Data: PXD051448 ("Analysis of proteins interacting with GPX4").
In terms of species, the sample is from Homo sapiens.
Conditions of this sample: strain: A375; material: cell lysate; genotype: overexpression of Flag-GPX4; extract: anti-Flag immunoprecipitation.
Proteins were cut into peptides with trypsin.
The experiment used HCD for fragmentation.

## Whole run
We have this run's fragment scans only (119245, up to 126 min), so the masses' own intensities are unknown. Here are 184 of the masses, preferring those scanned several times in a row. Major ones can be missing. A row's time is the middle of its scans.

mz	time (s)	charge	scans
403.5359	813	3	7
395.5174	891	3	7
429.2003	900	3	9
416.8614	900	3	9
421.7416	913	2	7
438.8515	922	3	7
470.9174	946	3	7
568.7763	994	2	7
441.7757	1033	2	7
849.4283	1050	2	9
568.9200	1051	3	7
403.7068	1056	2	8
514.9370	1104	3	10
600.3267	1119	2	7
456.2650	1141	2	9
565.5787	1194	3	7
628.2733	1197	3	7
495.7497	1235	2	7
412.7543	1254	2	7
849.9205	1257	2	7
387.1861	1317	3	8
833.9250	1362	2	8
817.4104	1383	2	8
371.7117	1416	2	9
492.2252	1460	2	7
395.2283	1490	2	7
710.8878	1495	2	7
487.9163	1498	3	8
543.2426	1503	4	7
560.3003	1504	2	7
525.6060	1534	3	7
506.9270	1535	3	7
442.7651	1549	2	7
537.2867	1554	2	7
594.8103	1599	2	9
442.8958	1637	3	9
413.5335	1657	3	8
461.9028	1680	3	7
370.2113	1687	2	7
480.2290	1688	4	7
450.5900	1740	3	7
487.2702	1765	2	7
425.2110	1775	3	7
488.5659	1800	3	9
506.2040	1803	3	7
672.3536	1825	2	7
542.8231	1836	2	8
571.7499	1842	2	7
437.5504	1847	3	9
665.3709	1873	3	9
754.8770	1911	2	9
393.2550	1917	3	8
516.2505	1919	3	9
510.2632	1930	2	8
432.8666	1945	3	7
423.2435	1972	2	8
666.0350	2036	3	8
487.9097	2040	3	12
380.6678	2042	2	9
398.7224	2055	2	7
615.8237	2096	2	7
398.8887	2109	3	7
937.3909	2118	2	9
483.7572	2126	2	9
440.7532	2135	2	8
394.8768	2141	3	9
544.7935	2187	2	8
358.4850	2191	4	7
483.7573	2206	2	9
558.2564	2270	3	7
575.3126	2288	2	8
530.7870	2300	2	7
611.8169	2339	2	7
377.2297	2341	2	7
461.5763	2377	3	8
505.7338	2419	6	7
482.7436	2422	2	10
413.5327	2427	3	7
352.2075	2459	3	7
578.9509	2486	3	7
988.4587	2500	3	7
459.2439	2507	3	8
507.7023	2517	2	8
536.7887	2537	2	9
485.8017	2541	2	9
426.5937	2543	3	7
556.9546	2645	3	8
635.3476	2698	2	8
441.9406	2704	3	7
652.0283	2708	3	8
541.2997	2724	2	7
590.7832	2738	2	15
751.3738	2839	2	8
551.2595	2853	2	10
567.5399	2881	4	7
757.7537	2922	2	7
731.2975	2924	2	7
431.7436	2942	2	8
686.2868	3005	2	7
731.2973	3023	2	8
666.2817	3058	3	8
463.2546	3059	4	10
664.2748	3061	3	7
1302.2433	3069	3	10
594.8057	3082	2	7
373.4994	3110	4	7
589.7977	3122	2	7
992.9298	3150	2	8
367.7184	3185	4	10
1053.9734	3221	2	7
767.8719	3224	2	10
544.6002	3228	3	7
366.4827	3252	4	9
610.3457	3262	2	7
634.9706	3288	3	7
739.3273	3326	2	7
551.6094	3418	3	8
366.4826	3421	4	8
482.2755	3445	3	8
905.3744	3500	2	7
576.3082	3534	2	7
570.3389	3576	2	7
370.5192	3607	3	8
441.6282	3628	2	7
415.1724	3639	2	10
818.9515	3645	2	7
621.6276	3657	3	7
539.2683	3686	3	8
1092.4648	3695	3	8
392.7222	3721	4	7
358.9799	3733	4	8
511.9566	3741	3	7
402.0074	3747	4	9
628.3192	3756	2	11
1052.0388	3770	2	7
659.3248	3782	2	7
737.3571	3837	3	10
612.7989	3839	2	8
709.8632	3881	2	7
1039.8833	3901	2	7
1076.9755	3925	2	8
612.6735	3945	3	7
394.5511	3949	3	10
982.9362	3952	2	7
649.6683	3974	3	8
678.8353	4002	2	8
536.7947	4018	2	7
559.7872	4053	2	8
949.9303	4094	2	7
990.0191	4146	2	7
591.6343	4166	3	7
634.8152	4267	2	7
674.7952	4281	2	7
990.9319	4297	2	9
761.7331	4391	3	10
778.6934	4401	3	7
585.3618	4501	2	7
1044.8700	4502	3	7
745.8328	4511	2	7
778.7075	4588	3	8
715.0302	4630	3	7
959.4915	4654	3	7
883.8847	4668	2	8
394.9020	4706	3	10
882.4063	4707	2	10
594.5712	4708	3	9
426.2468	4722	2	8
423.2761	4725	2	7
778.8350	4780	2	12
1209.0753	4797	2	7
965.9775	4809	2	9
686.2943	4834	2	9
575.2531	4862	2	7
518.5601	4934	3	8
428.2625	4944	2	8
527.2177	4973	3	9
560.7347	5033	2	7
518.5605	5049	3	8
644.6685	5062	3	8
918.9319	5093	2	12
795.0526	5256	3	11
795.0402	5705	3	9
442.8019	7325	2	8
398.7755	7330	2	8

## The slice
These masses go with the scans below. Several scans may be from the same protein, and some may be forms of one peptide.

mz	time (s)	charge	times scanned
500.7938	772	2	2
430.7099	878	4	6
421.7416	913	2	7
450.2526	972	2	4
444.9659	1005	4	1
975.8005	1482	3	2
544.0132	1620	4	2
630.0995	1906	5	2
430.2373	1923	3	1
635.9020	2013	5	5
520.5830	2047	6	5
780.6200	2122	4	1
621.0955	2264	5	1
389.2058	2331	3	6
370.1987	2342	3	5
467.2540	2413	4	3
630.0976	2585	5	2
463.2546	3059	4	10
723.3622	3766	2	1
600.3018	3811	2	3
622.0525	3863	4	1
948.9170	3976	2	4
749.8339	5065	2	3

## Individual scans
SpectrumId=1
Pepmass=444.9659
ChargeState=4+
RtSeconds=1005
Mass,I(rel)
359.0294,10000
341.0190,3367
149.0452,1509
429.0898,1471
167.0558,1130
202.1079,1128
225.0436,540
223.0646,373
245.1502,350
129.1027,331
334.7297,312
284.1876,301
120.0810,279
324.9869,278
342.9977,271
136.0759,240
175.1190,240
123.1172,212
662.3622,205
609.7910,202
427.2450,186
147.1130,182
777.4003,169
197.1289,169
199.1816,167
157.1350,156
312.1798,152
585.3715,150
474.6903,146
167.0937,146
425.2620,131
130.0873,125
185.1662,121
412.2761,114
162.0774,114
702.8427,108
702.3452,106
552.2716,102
Peak labels: [(136.0759, "imm(Y)"), (162.0774, "b2++"), (167.0937, "a1"), (175.1190, "y1"), (312.1798, "y2"), (425.2620, "y3"), (474.6903, "b8++")]
Ranked matches:
* [+57.0215]-HQADAC[+57.0215]HAYQIIHR - 30%
Protein: Legumain (LGMN, Q99538), if the peptide is right

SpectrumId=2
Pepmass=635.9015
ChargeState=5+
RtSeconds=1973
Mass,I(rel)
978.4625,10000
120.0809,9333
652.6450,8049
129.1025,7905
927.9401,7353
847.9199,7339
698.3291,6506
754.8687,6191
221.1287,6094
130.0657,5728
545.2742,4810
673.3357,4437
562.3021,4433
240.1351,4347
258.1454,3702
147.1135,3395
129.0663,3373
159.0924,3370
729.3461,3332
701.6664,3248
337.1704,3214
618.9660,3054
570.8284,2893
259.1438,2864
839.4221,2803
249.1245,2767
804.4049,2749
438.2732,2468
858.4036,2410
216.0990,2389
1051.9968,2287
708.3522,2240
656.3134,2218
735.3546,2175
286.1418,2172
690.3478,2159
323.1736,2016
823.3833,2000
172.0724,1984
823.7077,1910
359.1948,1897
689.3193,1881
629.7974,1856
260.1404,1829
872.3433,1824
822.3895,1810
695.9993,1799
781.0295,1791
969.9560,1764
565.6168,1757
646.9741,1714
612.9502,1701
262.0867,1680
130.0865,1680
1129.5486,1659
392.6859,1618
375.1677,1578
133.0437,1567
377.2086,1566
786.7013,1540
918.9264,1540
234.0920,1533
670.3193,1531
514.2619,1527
Peak labels: [(120.0809, "imm(F)"), (129.1025, "y1-H2O"), (130.0657, "y2-NH3++"), (130.0865, "y1-NH3"), (133.0437, "imm(C(cam))"), (147.1135, "y1"), (159.0924, "imm(W)"), (172.0724, "internal GN"), (216.0990, "internal NT"), (234.0920, "internal TC[+57.0215]-CO"), (240.1351, "b2-H2O"), (249.1245, "y4-NH3++"), (258.1454, "b2"), (262.0867, "internal TC[+57.0215]"), (337.1704, "b5++"), (359.1948, "b3"), (377.2086, "y3"), (392.6859, "b6-NH3++"), (514.2619, "y4"), (545.2742, "b4"), (565.6168, "y14+++"), (618.9660, "y15+++"), (629.7974, "y10++"), (652.6450, "y16+++"), (656.3134, "b5-NH3"), (673.3357, "b5"), (689.3193, "y11-H2O++"), (698.3291, "y11++"), (701.6664, "y17+++"), (708.3522, "y5"), (735.3546, "y18+++"), (754.8687, "y12++"), (804.4049, "y13++"), (822.3895, "y6"), (823.3833, "b21+++"), (839.4221, "y14-NH3++"), (847.9199, "y14++"), (858.4036, "b7"), (918.9264, "y15-H2O++"), (927.9401, "y15++"), (969.9560, "y16-NH3++"), (978.4625, "y16++"), (1051.9968, "y17++"), (1129.5486, "y9")]
Ranked matches:
* KETWQQGNTFTC[+57.0215]SVLHEGLHNH[+57.0215]HTEK - 65%
* KETWQQGNTFTC[+57.0215]SVLHEGLHNHH[+57.0215]TEK - 5%
Too few site-determining ions to place the modification firmly.

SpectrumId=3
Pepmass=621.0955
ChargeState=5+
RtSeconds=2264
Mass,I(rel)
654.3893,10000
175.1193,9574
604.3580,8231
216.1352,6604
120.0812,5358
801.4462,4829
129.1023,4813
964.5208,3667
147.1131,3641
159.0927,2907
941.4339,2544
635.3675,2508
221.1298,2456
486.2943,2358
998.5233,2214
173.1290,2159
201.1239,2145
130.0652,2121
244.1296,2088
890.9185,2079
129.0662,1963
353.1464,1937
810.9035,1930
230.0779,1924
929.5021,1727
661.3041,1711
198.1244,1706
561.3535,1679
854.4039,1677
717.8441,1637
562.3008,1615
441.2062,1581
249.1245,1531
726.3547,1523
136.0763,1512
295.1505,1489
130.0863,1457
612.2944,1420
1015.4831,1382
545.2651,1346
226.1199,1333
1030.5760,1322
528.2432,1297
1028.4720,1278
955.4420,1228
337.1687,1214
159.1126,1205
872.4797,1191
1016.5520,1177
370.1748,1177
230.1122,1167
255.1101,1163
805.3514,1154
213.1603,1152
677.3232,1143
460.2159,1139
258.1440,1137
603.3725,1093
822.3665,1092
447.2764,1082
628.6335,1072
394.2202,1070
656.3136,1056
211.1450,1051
Peak labels: [(120.0812, "imm(F)"), (129.1023, "y1-H2O"), (130.0863, "y1-NH3"), (147.1131, "y1"), (159.0927, "imm(W)"), (249.1245, "y4-NH3++"), (258.1440, "b2"), (337.1687, "b5++"), (441.2062, "y11+++"), (528.2432, "b4-NH3"), (545.2651, "b4"), (656.3136, "b5-NH3"), (661.3041, "b11++"), (717.8441, "y12++"), (810.9035, "y14++"), (890.9185, "b15++"), (941.4339, "y16++")]
Ranked matches:
* KETWQQGNTFTC[+57.0215]SVLHEGLHN[-17.0265]HHTEK - 30%

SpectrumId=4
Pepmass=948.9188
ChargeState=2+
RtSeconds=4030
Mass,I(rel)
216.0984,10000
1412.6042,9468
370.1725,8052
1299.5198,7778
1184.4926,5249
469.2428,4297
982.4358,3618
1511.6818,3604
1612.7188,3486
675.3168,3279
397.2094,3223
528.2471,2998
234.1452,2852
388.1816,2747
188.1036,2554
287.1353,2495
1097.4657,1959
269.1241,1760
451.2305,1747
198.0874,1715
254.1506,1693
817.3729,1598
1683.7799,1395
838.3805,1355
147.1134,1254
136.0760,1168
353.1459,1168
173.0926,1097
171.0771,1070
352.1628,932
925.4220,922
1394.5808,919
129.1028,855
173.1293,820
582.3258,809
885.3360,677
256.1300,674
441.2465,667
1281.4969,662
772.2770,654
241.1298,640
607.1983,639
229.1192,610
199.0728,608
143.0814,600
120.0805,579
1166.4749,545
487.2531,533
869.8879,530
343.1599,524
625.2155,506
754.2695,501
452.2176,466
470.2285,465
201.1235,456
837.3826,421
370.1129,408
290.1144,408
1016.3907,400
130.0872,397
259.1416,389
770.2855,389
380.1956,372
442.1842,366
Peak labels: none
Ranked matches: unassigned

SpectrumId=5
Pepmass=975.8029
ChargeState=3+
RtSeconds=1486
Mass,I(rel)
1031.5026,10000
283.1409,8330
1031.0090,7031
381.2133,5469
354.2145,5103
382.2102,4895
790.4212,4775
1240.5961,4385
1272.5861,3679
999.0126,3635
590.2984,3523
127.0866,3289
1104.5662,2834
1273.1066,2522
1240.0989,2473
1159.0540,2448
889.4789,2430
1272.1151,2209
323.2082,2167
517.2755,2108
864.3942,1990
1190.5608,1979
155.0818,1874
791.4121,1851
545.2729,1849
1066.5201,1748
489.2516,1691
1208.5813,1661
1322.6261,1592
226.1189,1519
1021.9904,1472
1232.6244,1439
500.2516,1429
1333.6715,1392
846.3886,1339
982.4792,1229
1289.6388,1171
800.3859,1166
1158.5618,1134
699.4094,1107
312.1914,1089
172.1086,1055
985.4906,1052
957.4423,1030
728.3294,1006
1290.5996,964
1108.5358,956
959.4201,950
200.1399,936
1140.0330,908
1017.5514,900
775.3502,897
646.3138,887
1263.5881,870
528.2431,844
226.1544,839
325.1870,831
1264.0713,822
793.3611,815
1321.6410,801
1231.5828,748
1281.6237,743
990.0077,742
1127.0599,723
Peak labels: [(646.3138, "b5"), (846.3886, "b15++"), (864.3942, "b7"), (982.4792, "y17++"), (1021.9904, "y18-H2O++"), (1031.0090, "y18++"), (1031.5026, "y18++ isotope"), (1140.0330, "b20++"), (1208.5813, "y21++"), (1263.5881, "y22-H2O++"), (1264.0713, "y22-NH3++"), (1272.5861, "y22++")]
Ranked matches:
* RSHQHMSPLAAQEMSVRMSNLENDR isolated at M+1 - 55%
Protein: VWFA and cache domain-containing protein 1 (CACHD1, Q5VU97), if the peptide is right

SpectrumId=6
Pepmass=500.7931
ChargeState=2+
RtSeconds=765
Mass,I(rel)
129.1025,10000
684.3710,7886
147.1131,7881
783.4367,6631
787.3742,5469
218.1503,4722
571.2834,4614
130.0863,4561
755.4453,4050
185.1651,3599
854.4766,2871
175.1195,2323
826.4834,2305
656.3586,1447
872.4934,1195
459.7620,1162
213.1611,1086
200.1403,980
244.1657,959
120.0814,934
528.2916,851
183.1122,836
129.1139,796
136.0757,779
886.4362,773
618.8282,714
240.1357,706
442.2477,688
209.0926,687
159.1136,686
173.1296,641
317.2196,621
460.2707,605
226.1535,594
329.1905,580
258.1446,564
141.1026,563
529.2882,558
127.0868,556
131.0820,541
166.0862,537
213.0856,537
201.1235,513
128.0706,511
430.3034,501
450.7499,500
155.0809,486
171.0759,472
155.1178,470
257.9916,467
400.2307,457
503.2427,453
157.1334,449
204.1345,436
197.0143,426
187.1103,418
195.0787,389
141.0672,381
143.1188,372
Peak labels: [(129.1025, "y1-H2O"), (129.1139, "imm(R)"), (130.0863, "y1-NH3"), (147.1131, "y1"), (185.1651, "internal LV-CO"), (200.1403, "y2-H2O"), (201.1235, "y2-NH3"), (213.1611, "internal LV"), (218.1503, "y2"), (317.2196, "y3"), (430.3034, "y4"), (442.2477, "b3"), (571.2834, "b4"), (684.3710, "b5"), (755.4453, "a6"), (783.4367, "b6"), (826.4834, "a7"), (854.4766, "b7")]
Ranked matches:
* [+57.0215]-RVEELVAK - 60%
* RVE[+57.0215]ELVAK - 5%
Too few site-determining ions to place the modification firmly.
Protein: Arginine and glutamate-rich protein 1 (ARGLU1, Q9NWB6), if the peptide is right

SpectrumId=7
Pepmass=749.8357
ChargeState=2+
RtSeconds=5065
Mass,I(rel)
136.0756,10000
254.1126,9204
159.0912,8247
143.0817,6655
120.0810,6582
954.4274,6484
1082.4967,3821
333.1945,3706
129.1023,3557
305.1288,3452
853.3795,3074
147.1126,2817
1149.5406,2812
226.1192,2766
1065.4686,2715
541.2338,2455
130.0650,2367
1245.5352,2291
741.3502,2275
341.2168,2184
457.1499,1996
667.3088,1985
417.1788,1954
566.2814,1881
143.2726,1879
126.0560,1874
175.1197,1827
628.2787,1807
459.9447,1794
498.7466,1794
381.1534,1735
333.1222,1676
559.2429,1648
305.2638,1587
Peak labels: [(120.0810, "imm(F)"), (126.0560, "b1"), (136.0756, "imm(Y)"), (159.0912, "imm(W)"), (175.1197, "y1"), (226.1192, "a2"), (254.1126, "b2"), (417.1788, "b3"), (628.2787, "b5-H2O"), (667.3088, "y5"), (853.3795, "y6"), (954.4274, "y7"), (1065.4686, "y8-NH3"), (1082.4967, "y8"), (1245.5352, "y9")]
Ranked matches:
* [+27.9949]-PQYQTWEEFSR - 85%
Protein: Signal recognition particle 9 kDa protein (SRP9, P49458)

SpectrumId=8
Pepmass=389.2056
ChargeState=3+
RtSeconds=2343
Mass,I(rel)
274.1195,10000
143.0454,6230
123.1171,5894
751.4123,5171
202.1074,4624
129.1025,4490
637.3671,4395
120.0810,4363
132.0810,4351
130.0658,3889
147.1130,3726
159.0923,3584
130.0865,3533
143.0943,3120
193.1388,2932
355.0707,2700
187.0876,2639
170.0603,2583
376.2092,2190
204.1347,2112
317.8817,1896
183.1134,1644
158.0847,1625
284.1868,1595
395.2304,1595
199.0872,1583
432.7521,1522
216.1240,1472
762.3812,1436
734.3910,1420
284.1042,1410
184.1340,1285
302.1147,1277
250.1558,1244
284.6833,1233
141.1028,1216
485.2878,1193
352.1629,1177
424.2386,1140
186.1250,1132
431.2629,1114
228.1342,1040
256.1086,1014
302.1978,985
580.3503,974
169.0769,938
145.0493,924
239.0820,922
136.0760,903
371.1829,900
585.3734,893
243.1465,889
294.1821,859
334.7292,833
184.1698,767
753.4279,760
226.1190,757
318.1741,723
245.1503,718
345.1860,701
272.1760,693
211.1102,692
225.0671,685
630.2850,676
Peak labels: [(120.0810, "imm(F)"), (129.1025, "y1-H2O"), (130.0865, "y1-NH3"), (147.1130, "y1"), (159.0923, "imm(W)"), (274.1195, "a2"), (284.1042, "b2-H2O"), (294.1821, "y2"), (302.1147, "b2"), (376.2092, "y6++"), (395.2304, "y3"), (424.2386, "y7-NH3++"), (432.7521, "y7++"), (580.3503, "y4"), (637.3671, "y5"), (734.3910, "y6-NH3"), (751.4123, "y6")]
Ranked matches:
* DWLNGK[+57.0215]TFK - 90%

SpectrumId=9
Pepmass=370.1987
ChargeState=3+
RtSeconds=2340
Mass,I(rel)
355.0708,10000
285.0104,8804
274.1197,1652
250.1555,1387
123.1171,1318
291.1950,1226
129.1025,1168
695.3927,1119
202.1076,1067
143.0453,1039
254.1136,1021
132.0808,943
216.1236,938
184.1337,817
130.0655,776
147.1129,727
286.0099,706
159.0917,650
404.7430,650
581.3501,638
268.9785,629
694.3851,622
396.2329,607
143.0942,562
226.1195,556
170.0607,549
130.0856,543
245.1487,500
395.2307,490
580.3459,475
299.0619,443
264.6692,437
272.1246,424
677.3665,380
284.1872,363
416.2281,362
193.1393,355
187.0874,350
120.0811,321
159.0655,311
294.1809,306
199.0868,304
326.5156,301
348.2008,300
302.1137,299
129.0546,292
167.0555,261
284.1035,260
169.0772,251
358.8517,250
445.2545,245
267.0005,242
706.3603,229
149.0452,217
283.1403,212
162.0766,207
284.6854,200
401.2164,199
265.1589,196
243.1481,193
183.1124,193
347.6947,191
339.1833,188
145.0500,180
Relative to scan 8, this peptide measures about 57.02 Da lighter. Shared peaks include scan 8's b2, y1, y2 and y3. Shifted by that mass, divided by the ion's charge: scan 8's y5 to 580.3459, y6 to 694.3851, y6++ to 347.6947.
Peak labels: [(120.0811, "imm(F)"), (129.1025, "y1-H2O"), (130.0856, "y1-NH3"), (147.1129, "y1"), (159.0917, "imm(W)"), (274.1197, "a2"), (284.1035, "b2-H2O"), (294.1809, "y2"), (302.1137, "b2"), (339.1833, "y6-NH3++"), (347.6947, "y6++"), (395.2307, "y3"), (580.3459, "y5"), (677.3665, "y6-NH3"), (694.3851, "y6")]
Ranked matches:
* DWLNGKTFK - 90%

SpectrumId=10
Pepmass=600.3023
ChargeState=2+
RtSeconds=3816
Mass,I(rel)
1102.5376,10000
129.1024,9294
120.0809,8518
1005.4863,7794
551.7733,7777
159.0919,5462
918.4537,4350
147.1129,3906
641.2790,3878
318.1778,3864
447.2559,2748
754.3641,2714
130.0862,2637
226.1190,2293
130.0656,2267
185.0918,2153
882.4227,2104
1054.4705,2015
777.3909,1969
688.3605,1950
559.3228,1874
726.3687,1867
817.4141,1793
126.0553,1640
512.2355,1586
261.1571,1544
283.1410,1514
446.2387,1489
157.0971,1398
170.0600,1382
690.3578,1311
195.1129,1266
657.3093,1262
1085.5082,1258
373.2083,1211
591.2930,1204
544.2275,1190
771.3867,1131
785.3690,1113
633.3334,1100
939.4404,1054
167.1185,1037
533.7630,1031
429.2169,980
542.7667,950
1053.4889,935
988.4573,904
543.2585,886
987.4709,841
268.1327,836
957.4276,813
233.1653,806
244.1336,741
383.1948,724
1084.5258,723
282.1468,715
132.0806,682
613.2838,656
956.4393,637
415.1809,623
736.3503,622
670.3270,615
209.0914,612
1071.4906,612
Peak labels: [(129.1024, "y1-H2O"), (130.0862, "y1-NH3"), (147.1129, "y1"), (157.0971, "internal PS-CO"), (167.1185, "a2"), (185.0918, "internal PS"), (195.1129, "b2"), (261.1571, "y2"), (282.1468, "b3"), (318.1778, "y3"), (383.1948, "b4"), (415.1809, "internal PSTE"), (446.2387, "y4"), (512.2355, "b5"), (542.7667, "y10-H2O++"), (543.2585, "y10-NH3++"), (544.2275, "internal PSTEE"), (551.7733, "y10++"), (559.3228, "y5"), (591.2930, "p-H2O++"), (613.2838, "a6"), (641.2790, "b6"), (657.3093, "internal PSTEEL"), (688.3605, "y6"), (726.3687, "a7"), (736.3503, "b7-H2O"), (754.3641, "b7"), (817.4141, "y7"), (882.4227, "b8"), (918.4537, "y8"), (939.4404, "b9"), (987.4709, "y9-H2O"), (988.4573, "y9-NH3"), (1005.4863, "y9"), (1053.4889, "b10"), (1084.5258, "y10-H2O"), (1085.5082, "y10-NH3"), (1102.5376, "y10")]
Ranked matches:
* PPSTEELQGNK - 99%

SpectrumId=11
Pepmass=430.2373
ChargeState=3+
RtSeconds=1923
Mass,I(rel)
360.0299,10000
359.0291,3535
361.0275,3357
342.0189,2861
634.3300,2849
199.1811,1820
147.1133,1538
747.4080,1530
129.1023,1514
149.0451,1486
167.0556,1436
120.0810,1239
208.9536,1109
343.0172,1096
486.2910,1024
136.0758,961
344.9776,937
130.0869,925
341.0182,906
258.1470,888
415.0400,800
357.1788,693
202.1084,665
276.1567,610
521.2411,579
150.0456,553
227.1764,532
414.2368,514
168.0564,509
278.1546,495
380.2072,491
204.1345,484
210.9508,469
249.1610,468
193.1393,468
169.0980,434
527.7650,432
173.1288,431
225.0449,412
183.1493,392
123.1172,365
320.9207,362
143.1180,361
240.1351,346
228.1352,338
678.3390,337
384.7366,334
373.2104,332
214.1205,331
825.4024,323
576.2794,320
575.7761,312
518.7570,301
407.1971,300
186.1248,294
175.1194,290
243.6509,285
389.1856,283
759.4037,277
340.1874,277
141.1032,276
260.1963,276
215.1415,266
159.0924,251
Peak labels: [(129.1023, "y1-H2O"), (130.0869, "y1-NH3"), (147.1133, "y1"), (169.0980, "b2-NH3"), (186.1248, "b2"), (384.7366, "b7++"), (414.2368, "b4"), (521.2411, "y4"), (634.3300, "y5"), (747.4080, "y6")]
Ranked matches:
* GKDLQLLEMNK - 98%
Protein: Coiled-coil domain-containing protein 68 (CCDC68, Q9H2F9)

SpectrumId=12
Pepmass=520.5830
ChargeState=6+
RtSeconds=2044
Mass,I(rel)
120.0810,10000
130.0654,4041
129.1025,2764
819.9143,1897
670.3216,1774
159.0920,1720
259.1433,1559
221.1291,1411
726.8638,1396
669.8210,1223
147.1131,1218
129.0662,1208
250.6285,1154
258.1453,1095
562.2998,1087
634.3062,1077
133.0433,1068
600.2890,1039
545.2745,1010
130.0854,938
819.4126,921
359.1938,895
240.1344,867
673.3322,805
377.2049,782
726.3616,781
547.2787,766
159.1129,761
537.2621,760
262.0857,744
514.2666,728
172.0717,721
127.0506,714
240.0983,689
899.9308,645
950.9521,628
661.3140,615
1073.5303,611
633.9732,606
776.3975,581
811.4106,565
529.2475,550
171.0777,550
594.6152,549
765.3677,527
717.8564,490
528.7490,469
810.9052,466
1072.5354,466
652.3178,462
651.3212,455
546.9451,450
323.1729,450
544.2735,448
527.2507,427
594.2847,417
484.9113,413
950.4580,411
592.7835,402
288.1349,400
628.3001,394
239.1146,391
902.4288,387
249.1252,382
Peak labels: [(120.0810, "imm(F)"), (129.1025, "y1-H2O"), (130.0854, "y1-NH3"), (133.0433, "imm(C(cam))"), (147.1131, "y1"), (159.0920, "imm(W)"), (172.0717, "internal GN"), (239.1146, "internal HT"), (240.1344, "b2-H2O"), (249.1252, "y4-NH3++"), (258.1453, "b2"), (262.0857, "internal TC[+57.0215]"), (288.1349, "internal TW"), (359.1938, "b3"), (377.2049, "y3"), (514.2666, "y4"), (528.7490, "b9-NH3++"), (529.2475, "b9-NH3++ isotope"), (537.2621, "b9++"), (545.2745, "b4"), (592.7835, "y10-NH3++"), (651.3212, "y5"), (661.3140, "b11++"), (669.8210, "y11++"), (670.3216, "y11++ isotope"), (673.3322, "b5"), (717.8564, "y12-NH3++"), (726.3616, "y12++"), (765.3677, "y6"), (810.9052, "y14-NH3++"), (811.4106, "y14-NH3++ isotope"), (819.4126, "y14++"), (902.4288, "y7"), (1072.5354, "y9"), (1073.5303, "y9 isotope")]
Ranked matches:
* KETWQQGNTFTC[+57.0215]SVLHEGLHNHHTEK - 99%

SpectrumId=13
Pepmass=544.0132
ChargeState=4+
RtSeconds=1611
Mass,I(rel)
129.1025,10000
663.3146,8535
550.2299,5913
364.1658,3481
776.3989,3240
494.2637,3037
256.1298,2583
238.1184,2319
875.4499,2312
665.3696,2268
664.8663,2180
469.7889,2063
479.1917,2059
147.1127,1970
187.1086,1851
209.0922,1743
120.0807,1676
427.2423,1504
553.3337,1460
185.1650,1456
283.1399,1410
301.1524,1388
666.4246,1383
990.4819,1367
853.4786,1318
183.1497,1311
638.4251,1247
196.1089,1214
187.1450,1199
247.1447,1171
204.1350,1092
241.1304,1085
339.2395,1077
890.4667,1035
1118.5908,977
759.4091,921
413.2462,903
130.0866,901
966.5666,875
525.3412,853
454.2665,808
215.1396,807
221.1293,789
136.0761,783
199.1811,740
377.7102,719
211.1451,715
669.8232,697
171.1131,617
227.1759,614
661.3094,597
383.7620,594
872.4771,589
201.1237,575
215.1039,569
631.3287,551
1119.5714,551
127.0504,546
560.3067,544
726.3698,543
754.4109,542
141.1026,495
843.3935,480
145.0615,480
Peak labels: none
Ranked matches: not identified

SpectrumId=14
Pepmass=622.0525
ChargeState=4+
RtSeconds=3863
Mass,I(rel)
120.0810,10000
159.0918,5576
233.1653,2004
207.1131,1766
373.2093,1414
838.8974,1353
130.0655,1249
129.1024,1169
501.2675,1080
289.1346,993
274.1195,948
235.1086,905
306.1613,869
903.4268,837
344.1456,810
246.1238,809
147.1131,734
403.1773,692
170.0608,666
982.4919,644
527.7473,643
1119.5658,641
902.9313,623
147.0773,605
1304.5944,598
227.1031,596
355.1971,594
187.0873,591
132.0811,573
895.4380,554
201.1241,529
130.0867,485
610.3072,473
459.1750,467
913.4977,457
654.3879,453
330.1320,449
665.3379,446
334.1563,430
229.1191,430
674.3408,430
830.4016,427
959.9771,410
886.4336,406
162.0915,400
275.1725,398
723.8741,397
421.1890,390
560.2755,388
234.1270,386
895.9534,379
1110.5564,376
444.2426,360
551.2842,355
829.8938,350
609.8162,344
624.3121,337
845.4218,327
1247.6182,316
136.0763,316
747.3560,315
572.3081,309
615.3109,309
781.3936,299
Peak labels: [(120.0810, "imm(F)"), (147.0773, "y1"), (159.0918, "imm(W)"), (201.1241, "internal ID-CO"), (207.1131, "a2"), (227.1031, "internal PE"), (229.1191, "internal ID"), (235.1086, "b2"), (246.1238, "internal SW-CO"), (274.1195, "internal SW"), (275.1725, "y2"), (306.1613, "internal WF-CO"), (330.1320, "internal DDV"), (334.1563, "internal WF"), (344.1456, "internal IDD"), (355.1971, "internal PEK"), (403.1773, "b3-H2O"), (421.1890, "b3"), (459.1750, "internal DDVE"), (501.2675, "y4"), (572.3081, "y5"), (615.3109, "y11-H2O++"), (624.3121, "y11++"), (665.3379, "y12-NH3++"), (845.4218, "y15++"), (902.9313, "y16++"), (903.4268, "y16++ isotope"), (1110.5564, "y10"), (1247.6182, "y11")]
Ranked matches:
* FSWFIDDVEVHTAQTHAPEKQ - 99%

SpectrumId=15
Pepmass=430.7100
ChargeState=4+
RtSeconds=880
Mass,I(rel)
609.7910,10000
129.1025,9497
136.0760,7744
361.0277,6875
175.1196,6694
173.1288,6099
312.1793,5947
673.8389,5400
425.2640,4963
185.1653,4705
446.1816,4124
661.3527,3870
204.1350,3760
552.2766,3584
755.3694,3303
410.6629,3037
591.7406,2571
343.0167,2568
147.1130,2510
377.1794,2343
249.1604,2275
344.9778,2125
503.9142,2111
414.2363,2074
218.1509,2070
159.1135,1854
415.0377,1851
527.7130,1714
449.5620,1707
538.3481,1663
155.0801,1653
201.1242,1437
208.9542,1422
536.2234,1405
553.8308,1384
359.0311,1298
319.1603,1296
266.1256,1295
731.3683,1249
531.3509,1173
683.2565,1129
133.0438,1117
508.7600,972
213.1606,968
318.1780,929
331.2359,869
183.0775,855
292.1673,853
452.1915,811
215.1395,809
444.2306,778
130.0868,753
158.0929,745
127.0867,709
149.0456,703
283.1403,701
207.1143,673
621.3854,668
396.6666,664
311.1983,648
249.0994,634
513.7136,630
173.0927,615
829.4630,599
Peak labels: [(133.0438, "imm(C(cam))"), (136.0760, "imm(Y)"), (158.0929, "y1-NH3"), (175.1196, "y1"), (249.0994, "b2-NH3"), (266.1256, "b2"), (312.1793, "y2"), (410.6629, "b7++"), (425.2640, "y3"), (446.1816, "b8++"), (452.1915, "b4"), (527.7130, "b9++"), (538.3481, "y4"), (591.7406, "b10++"), (683.2565, "b6"), (829.4630, "y6")]
Ranked matches:
* HQADAC[+57.0215]HAYQIIHR - 99%
Protein: Legumain (LGMN, Q99538)

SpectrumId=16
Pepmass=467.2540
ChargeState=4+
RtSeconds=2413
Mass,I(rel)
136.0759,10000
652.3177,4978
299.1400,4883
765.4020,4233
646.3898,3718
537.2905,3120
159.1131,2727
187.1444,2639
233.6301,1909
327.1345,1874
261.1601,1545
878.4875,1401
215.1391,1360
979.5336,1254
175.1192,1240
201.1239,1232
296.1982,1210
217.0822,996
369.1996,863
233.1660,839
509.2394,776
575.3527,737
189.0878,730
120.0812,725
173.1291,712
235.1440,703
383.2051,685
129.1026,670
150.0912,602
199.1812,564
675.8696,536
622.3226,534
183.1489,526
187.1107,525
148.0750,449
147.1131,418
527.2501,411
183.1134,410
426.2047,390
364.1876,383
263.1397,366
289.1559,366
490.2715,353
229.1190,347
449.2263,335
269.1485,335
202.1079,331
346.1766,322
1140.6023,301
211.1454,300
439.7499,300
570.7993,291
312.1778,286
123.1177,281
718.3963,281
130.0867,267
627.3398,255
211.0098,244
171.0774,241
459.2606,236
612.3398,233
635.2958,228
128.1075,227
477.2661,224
Peak labels: [(129.1026, "y1-H2O"), (130.0867, "y1-NH3"), (147.1131, "y1"), (159.1131, "a2"), (187.1107, "b2"), (570.7993, "y9++"), (627.3398, "y10++"), (675.8696, "y11++"), (1140.6023, "y9")]
Ranked matches:
* SVSELPIVHRDW[+15.9949]LNGK - 20%
* SVSELPIVH[+15.9949]RDWLNGK - 15%
Too few site-determining ions to place the modification firmly.

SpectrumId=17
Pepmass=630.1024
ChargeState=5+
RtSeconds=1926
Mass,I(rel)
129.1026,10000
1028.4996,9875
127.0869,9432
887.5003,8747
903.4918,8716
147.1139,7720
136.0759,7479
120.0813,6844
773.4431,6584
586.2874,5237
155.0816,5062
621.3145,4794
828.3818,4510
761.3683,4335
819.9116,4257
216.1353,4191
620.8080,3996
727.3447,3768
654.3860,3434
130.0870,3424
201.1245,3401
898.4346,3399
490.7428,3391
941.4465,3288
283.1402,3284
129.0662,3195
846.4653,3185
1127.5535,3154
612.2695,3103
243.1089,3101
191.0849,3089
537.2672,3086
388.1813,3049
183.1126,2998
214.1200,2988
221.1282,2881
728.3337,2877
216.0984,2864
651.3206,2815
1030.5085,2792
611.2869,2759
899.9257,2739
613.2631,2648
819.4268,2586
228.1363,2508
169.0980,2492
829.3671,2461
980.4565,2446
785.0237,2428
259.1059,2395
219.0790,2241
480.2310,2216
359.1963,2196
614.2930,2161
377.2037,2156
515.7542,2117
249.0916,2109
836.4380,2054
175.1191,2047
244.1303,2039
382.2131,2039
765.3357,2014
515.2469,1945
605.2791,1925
Peak labels: [(120.0813, "imm(F)"), (129.1026, "y1-H2O"), (130.0870, "y1-NH3"), (147.1139, "y1"), (359.1963, "y3-H2O"), (377.2037, "y3"), (537.2672, "y9++"), (651.3206, "y5"), (819.9116, "y14++"), (899.9257, "y15++"), (941.4465, "y16-H2O++"), (1028.4996, "b17-H2O++")]
Ranked matches:
* KEKWQQGNTFTC[+57.0215]SVLHEGLHN[+0.9840]HHTEK - 50%

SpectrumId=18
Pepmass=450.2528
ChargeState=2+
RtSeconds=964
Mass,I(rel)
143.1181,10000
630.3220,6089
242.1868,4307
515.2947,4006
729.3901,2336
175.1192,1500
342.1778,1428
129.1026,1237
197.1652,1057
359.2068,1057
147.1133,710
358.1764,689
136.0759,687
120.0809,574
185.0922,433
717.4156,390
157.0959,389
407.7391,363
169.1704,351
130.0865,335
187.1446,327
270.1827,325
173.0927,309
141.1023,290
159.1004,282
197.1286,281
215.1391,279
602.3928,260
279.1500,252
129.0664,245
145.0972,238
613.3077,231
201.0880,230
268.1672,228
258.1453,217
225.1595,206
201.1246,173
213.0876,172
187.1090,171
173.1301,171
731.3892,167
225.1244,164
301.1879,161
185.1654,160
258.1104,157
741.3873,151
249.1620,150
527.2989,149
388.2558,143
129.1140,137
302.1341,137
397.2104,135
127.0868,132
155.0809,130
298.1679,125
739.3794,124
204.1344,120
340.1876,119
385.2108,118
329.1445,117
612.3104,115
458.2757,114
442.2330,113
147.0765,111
Peak labels: [(129.1026, "internal GV-CO"), (129.1140, "imm(R)"), (143.1181, "a1"), (157.0959, "internal GV"), (175.1192, "y1"), (185.0922, "internal PS"), (197.1286, "internal VP"), (242.1868, "a2"), (270.1827, "b2"), (342.1778, "y3-NH3"), (359.2068, "y3"), (385.2108, "b3"), (442.2330, "b4"), (458.2757, "y4"), (515.2947, "y5"), (612.3104, "y6-H2O"), (630.3220, "y6"), (729.3901, "y7")]
Ranked matches:
* [+57.0215]-LVDGVPSR - 85%

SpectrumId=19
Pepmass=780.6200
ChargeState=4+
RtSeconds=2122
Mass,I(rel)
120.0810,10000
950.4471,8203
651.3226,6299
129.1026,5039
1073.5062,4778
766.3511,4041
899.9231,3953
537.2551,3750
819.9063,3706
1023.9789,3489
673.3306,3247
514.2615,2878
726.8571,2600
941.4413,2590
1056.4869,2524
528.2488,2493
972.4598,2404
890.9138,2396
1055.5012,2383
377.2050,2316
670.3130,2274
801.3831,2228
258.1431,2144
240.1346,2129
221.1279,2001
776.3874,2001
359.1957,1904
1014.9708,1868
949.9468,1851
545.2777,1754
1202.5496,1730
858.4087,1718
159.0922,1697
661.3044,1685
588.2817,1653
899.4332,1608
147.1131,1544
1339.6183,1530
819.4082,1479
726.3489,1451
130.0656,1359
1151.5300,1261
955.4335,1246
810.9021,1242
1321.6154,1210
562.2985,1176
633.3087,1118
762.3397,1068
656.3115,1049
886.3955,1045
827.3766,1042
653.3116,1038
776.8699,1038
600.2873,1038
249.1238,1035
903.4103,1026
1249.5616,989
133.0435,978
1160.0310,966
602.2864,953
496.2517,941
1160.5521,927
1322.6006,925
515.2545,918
Against scan 12, this peptide measures about 1.00 Da heavier. Shared peaks include scan 12's b4, b5, b9++, b11++, y1, y3, y4 and y5. Moved by the same mass, divided by the ion's charge: that scan's y6 to 766.3511, y7 to 903.4103, y11++ to 670.3130, y12++ to 726.8571, y14++ to 819.9063.
Peak labels: [(120.0810, "imm(F)"), (129.1026, "y1-H2O"), (130.0656, "y2-NH3++"), (133.0435, "imm(C(cam))"), (147.1131, "y1"), (159.0922, "imm(W)"), (240.1346, "b2-H2O"), (249.1238, "y4-NH3++"), (258.1431, "b2"), (359.1957, "b3"), (377.2050, "y3"), (496.2517, "y4-H2O"), (514.2615, "y4"), (528.2488, "b4-NH3"), (537.2551, "b9++"), (545.2777, "b4"), (600.2873, "y15+++"), (602.2864, "b10-NH3++"), (633.3087, "y5-H2O"), (651.3226, "y5"), (656.3115, "b5-NH3"), (661.3044, "b11++"), (670.3130, "y11++"), (673.3306, "b5"), (726.8571, "y12++"), (766.3511, "y6"), (776.3874, "y13++"), (801.3831, "b6"), (810.9021, "y14-H2O++"), (819.9063, "y14++"), (858.4087, "b7"), (886.3955, "y7-NH3"), (890.9138, "b15++"), (899.9231, "y15++"), (903.4103, "y7"), (941.4413, "y16-H2O++"), (950.4471, "y16++"), (955.4335, "b8-NH3"), (972.4598, "b8"), (1014.9708, "b17-H2O++"), (1023.9789, "b17++"), (1055.5012, "b9-H2O"), (1056.4869, "b9-NH3"), (1073.5062, "b9"), (1151.5300, "y20-NH3++"), (1160.0310, "y20++"), (1202.5496, "y10"), (1321.6154, "b11"), (1322.6006, "y11-NH3"), (1339.6183, "y11")]
Ranked matches:
* KETWQQGNTFTC[+57.0215]SVLHEGLHN[+0.9840]HHTEK - 99%

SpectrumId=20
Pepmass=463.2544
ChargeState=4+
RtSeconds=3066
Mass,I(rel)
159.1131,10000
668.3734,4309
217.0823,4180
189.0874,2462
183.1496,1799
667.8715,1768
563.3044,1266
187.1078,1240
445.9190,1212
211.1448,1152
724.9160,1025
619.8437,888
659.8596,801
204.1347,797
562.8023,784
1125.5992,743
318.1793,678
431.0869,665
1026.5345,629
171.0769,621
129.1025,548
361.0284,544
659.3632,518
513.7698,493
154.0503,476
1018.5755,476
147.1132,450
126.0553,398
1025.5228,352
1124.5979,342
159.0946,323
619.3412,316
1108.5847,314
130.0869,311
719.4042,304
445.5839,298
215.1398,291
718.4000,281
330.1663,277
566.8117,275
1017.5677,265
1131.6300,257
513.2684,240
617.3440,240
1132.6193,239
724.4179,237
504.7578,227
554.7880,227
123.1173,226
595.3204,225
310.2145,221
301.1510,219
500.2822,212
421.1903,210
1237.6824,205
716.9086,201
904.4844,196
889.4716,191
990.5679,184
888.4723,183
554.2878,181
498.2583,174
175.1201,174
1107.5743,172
Peak labels: [(129.1025, "y1-H2O"), (130.0869, "y1-NH3"), (147.1132, "y1"), (159.0946, "imm(W)"), (159.1131, "a2"), (183.1496, "internal LP-CO"), (187.1078, "b2"), (189.0874, "internal SE-CO"), (204.1347, "y2"), (211.1448, "internal LP"), (217.0823, "internal SE"), (301.1510, "y3-NH3"), (310.2145, "internal PIV"), (318.1793, "y3"), (330.1663, "internal SEL"), (445.5839, "y11+++"), (498.2583, "b5-H2O"), (504.7578, "y8-NH3++"), (513.2684, "y8++"), (554.2878, "y9-NH3++"), (554.7880, "y9-NH3++ isotope"), (562.8023, "y9++"), (617.3440, "y5"), (619.3412, "y10++"), (659.3632, "y11-NH3++"), (659.8596, "y11-NH3++ isotope"), (667.8715, "y11++"), (718.4000, "internal PIVHRD"), (724.4179, "y12++"), (888.4723, "y7"), (889.4716, "y7 isotope"), (1025.5228, "y8"), (1107.5743, "y9-NH3"), (1124.5979, "y9"), (1237.6824, "y10")]
Ranked matches:
* SVSELPIVHRDWLNGK - 99%

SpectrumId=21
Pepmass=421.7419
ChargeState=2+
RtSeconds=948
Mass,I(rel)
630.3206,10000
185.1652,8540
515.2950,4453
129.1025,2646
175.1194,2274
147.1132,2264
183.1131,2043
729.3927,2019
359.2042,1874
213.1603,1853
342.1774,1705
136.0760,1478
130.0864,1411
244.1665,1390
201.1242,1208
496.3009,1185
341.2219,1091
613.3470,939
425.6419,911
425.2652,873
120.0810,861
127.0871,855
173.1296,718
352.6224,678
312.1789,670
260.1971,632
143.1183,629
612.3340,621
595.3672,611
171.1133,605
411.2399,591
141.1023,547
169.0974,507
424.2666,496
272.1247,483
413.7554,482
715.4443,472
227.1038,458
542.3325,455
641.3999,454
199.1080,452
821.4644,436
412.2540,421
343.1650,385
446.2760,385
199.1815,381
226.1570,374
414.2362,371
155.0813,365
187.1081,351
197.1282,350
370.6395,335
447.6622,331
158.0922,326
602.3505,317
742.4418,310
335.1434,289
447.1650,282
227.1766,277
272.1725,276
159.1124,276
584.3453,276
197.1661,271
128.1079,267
Relative to scan 18, this peptide measures about 57.02 Da lighter. The peaks in common include scan 18's y1, y3, y5, y6 and y7. Moved by the same mass: that scan's b2 to 213.1603.
Peak labels: [(158.0922, "y1-NH3"), (175.1194, "y1"), (185.1652, "a2"), (197.1282, "internal VP"), (213.1603, "b2"), (272.1247, "internal VDG"), (342.1774, "y3-NH3"), (359.2042, "y3"), (515.2950, "y5"), (630.3206, "y6"), (729.3927, "y7")]
Ranked matches:
* LVDGVPSR - 99%

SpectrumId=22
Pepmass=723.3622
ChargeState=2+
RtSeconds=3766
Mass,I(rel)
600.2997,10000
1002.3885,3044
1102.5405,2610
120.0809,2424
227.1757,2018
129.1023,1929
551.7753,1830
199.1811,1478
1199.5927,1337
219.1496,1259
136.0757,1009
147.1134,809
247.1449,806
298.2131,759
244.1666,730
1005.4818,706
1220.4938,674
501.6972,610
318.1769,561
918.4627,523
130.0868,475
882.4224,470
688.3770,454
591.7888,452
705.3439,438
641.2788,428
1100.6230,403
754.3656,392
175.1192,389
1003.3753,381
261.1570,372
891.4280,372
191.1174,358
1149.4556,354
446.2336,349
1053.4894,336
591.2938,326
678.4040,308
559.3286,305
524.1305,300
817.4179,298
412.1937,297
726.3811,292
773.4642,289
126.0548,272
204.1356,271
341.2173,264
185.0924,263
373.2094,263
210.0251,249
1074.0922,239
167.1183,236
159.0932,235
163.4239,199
Relative to scan 10, the neutral mass is about 246.12 Da heavier. Recurring here: scan 10's y3, y4, y5, y7, y8, y9, y10 and y10++.
Peak labels: [(120.0809, "imm(F)"), (129.1023, "y1-H2O"), (130.0868, "y1-NH3"), (147.1134, "y1"), (185.0924, "internal PS"), (219.1496, "a2"), (247.1449, "b2"), (261.1570, "y2"), (318.1769, "y3"), (446.2336, "y4"), (551.7753, "y10++"), (559.3286, "y5"), (591.2938, "y11-H2O++"), (591.7888, "y11-NH3++"), (600.2997, "y11++"), (641.2788, "internal PPSTEE"), (817.4179, "y7"), (918.4627, "y8"), (1005.4818, "y9"), (1102.5405, "y10"), (1199.5927, "y11")]
Ranked matches:
* VFPPSTEELQGNK - 90%

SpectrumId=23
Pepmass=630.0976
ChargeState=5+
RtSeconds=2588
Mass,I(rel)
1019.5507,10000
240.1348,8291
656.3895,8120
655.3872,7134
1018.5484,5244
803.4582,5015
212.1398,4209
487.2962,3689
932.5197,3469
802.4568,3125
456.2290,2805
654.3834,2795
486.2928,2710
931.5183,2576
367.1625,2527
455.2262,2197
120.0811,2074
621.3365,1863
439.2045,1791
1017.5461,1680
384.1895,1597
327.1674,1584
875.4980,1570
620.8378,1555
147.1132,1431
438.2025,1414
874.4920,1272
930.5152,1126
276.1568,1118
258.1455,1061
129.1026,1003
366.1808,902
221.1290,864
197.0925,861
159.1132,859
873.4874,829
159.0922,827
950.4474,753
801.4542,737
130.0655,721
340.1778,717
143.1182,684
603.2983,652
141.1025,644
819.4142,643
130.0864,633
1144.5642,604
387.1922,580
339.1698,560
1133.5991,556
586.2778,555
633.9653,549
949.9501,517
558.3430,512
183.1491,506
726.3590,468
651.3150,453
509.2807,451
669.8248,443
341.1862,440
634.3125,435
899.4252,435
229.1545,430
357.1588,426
Peak labels: [(120.0811, "imm(F)"), (129.1026, "a1"), (130.0655, "y2-NH3++"), (130.0864, "y1-NH3"), (147.1132, "y1"), (159.0922, "imm(W)"), (258.1455, "a2"), (276.1568, "y2"), (339.1698, "y8+++"), (387.1922, "b3"), (651.3150, "y5"), (669.8248, "y11++"), (726.3590, "y12++"), (819.4142, "y14++"), (899.4252, "y15++"), (949.9501, "y16++"), (950.4474, "y16++ isotope")]
Ranked matches:
* K[+27.9949]ETWQQGNTFTC[+57.0215]SVLHEGLHNHHTEK - 20%
* [+27.9949]-KETWQQGNTFTC[+57.0215]SVLHEGLHNHHTEK - 10%
Too few site-determining ions to place the modification firmly.

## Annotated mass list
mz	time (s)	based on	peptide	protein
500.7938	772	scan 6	[+57.0215]-RVEELVAK (uncertain)	ARGLU1, if the peptide is right
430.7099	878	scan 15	HQADAC[+57.0215]HAYQIIHR	LGMN
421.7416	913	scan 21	LVDGVPSR	-
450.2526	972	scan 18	[+57.0215]-LVDGVPSR	-
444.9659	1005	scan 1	[+57.0215]-HQADAC[+57.0215]HAYQIIHR (only a guess)	LGMN, if the peptide is right
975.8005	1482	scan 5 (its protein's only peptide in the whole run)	RSHQHMSPLAAQEMSVRMSNLENDR isolated at M+1 (uncertain)	CACHD1, if the peptide is right (rests on one peptide)
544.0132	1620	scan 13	unassigned	-
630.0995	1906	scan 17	KEKWQQGNTFTC[+57.0215]SVLHEGLHN[+0.9840]HHTEK (uncertain)	-
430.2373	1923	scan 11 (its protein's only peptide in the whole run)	GKDLQLLEMNK	CCDC68 (rests on one peptide)
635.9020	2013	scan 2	KETWQQGNTFTC[+57.0215]SVLHEGLHNH[+57.0215]HTEK (uncertain)	-
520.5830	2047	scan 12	KETWQQGNTFTC[+57.0215]SVLHEGLHNHHTEK	-
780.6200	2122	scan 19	KETWQQGNTFTC[+57.0215]SVLHEGLHN[+0.9840]HHTEK	-
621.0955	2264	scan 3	KETWQQGNTFTC[+57.0215]SVLHEGLHN[-17.0265]HHTEK (only a guess)	-
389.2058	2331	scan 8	DWLNGK[+57.0215]TFK	-
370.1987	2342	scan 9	DWLNGKTFK	-
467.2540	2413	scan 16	SVSELPIVHRDW[+15.9949]LNGK (only a guess)	-
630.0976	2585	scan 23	K[+27.9949]ETWQQGNTFTC[+57.0215]SVLHEGLHNHHTEK (only a guess)	-
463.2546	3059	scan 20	SVSELPIVHRDWLNGK	-
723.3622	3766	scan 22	VFPPSTEELQGNK	-
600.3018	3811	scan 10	PPSTEELQGNK	-
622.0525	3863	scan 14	FSWFIDDVEVHTAQTHAPEKQ	-
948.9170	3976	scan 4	unassigned	-
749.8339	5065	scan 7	[+27.9949]-PQYQTWEEFSR	SRP9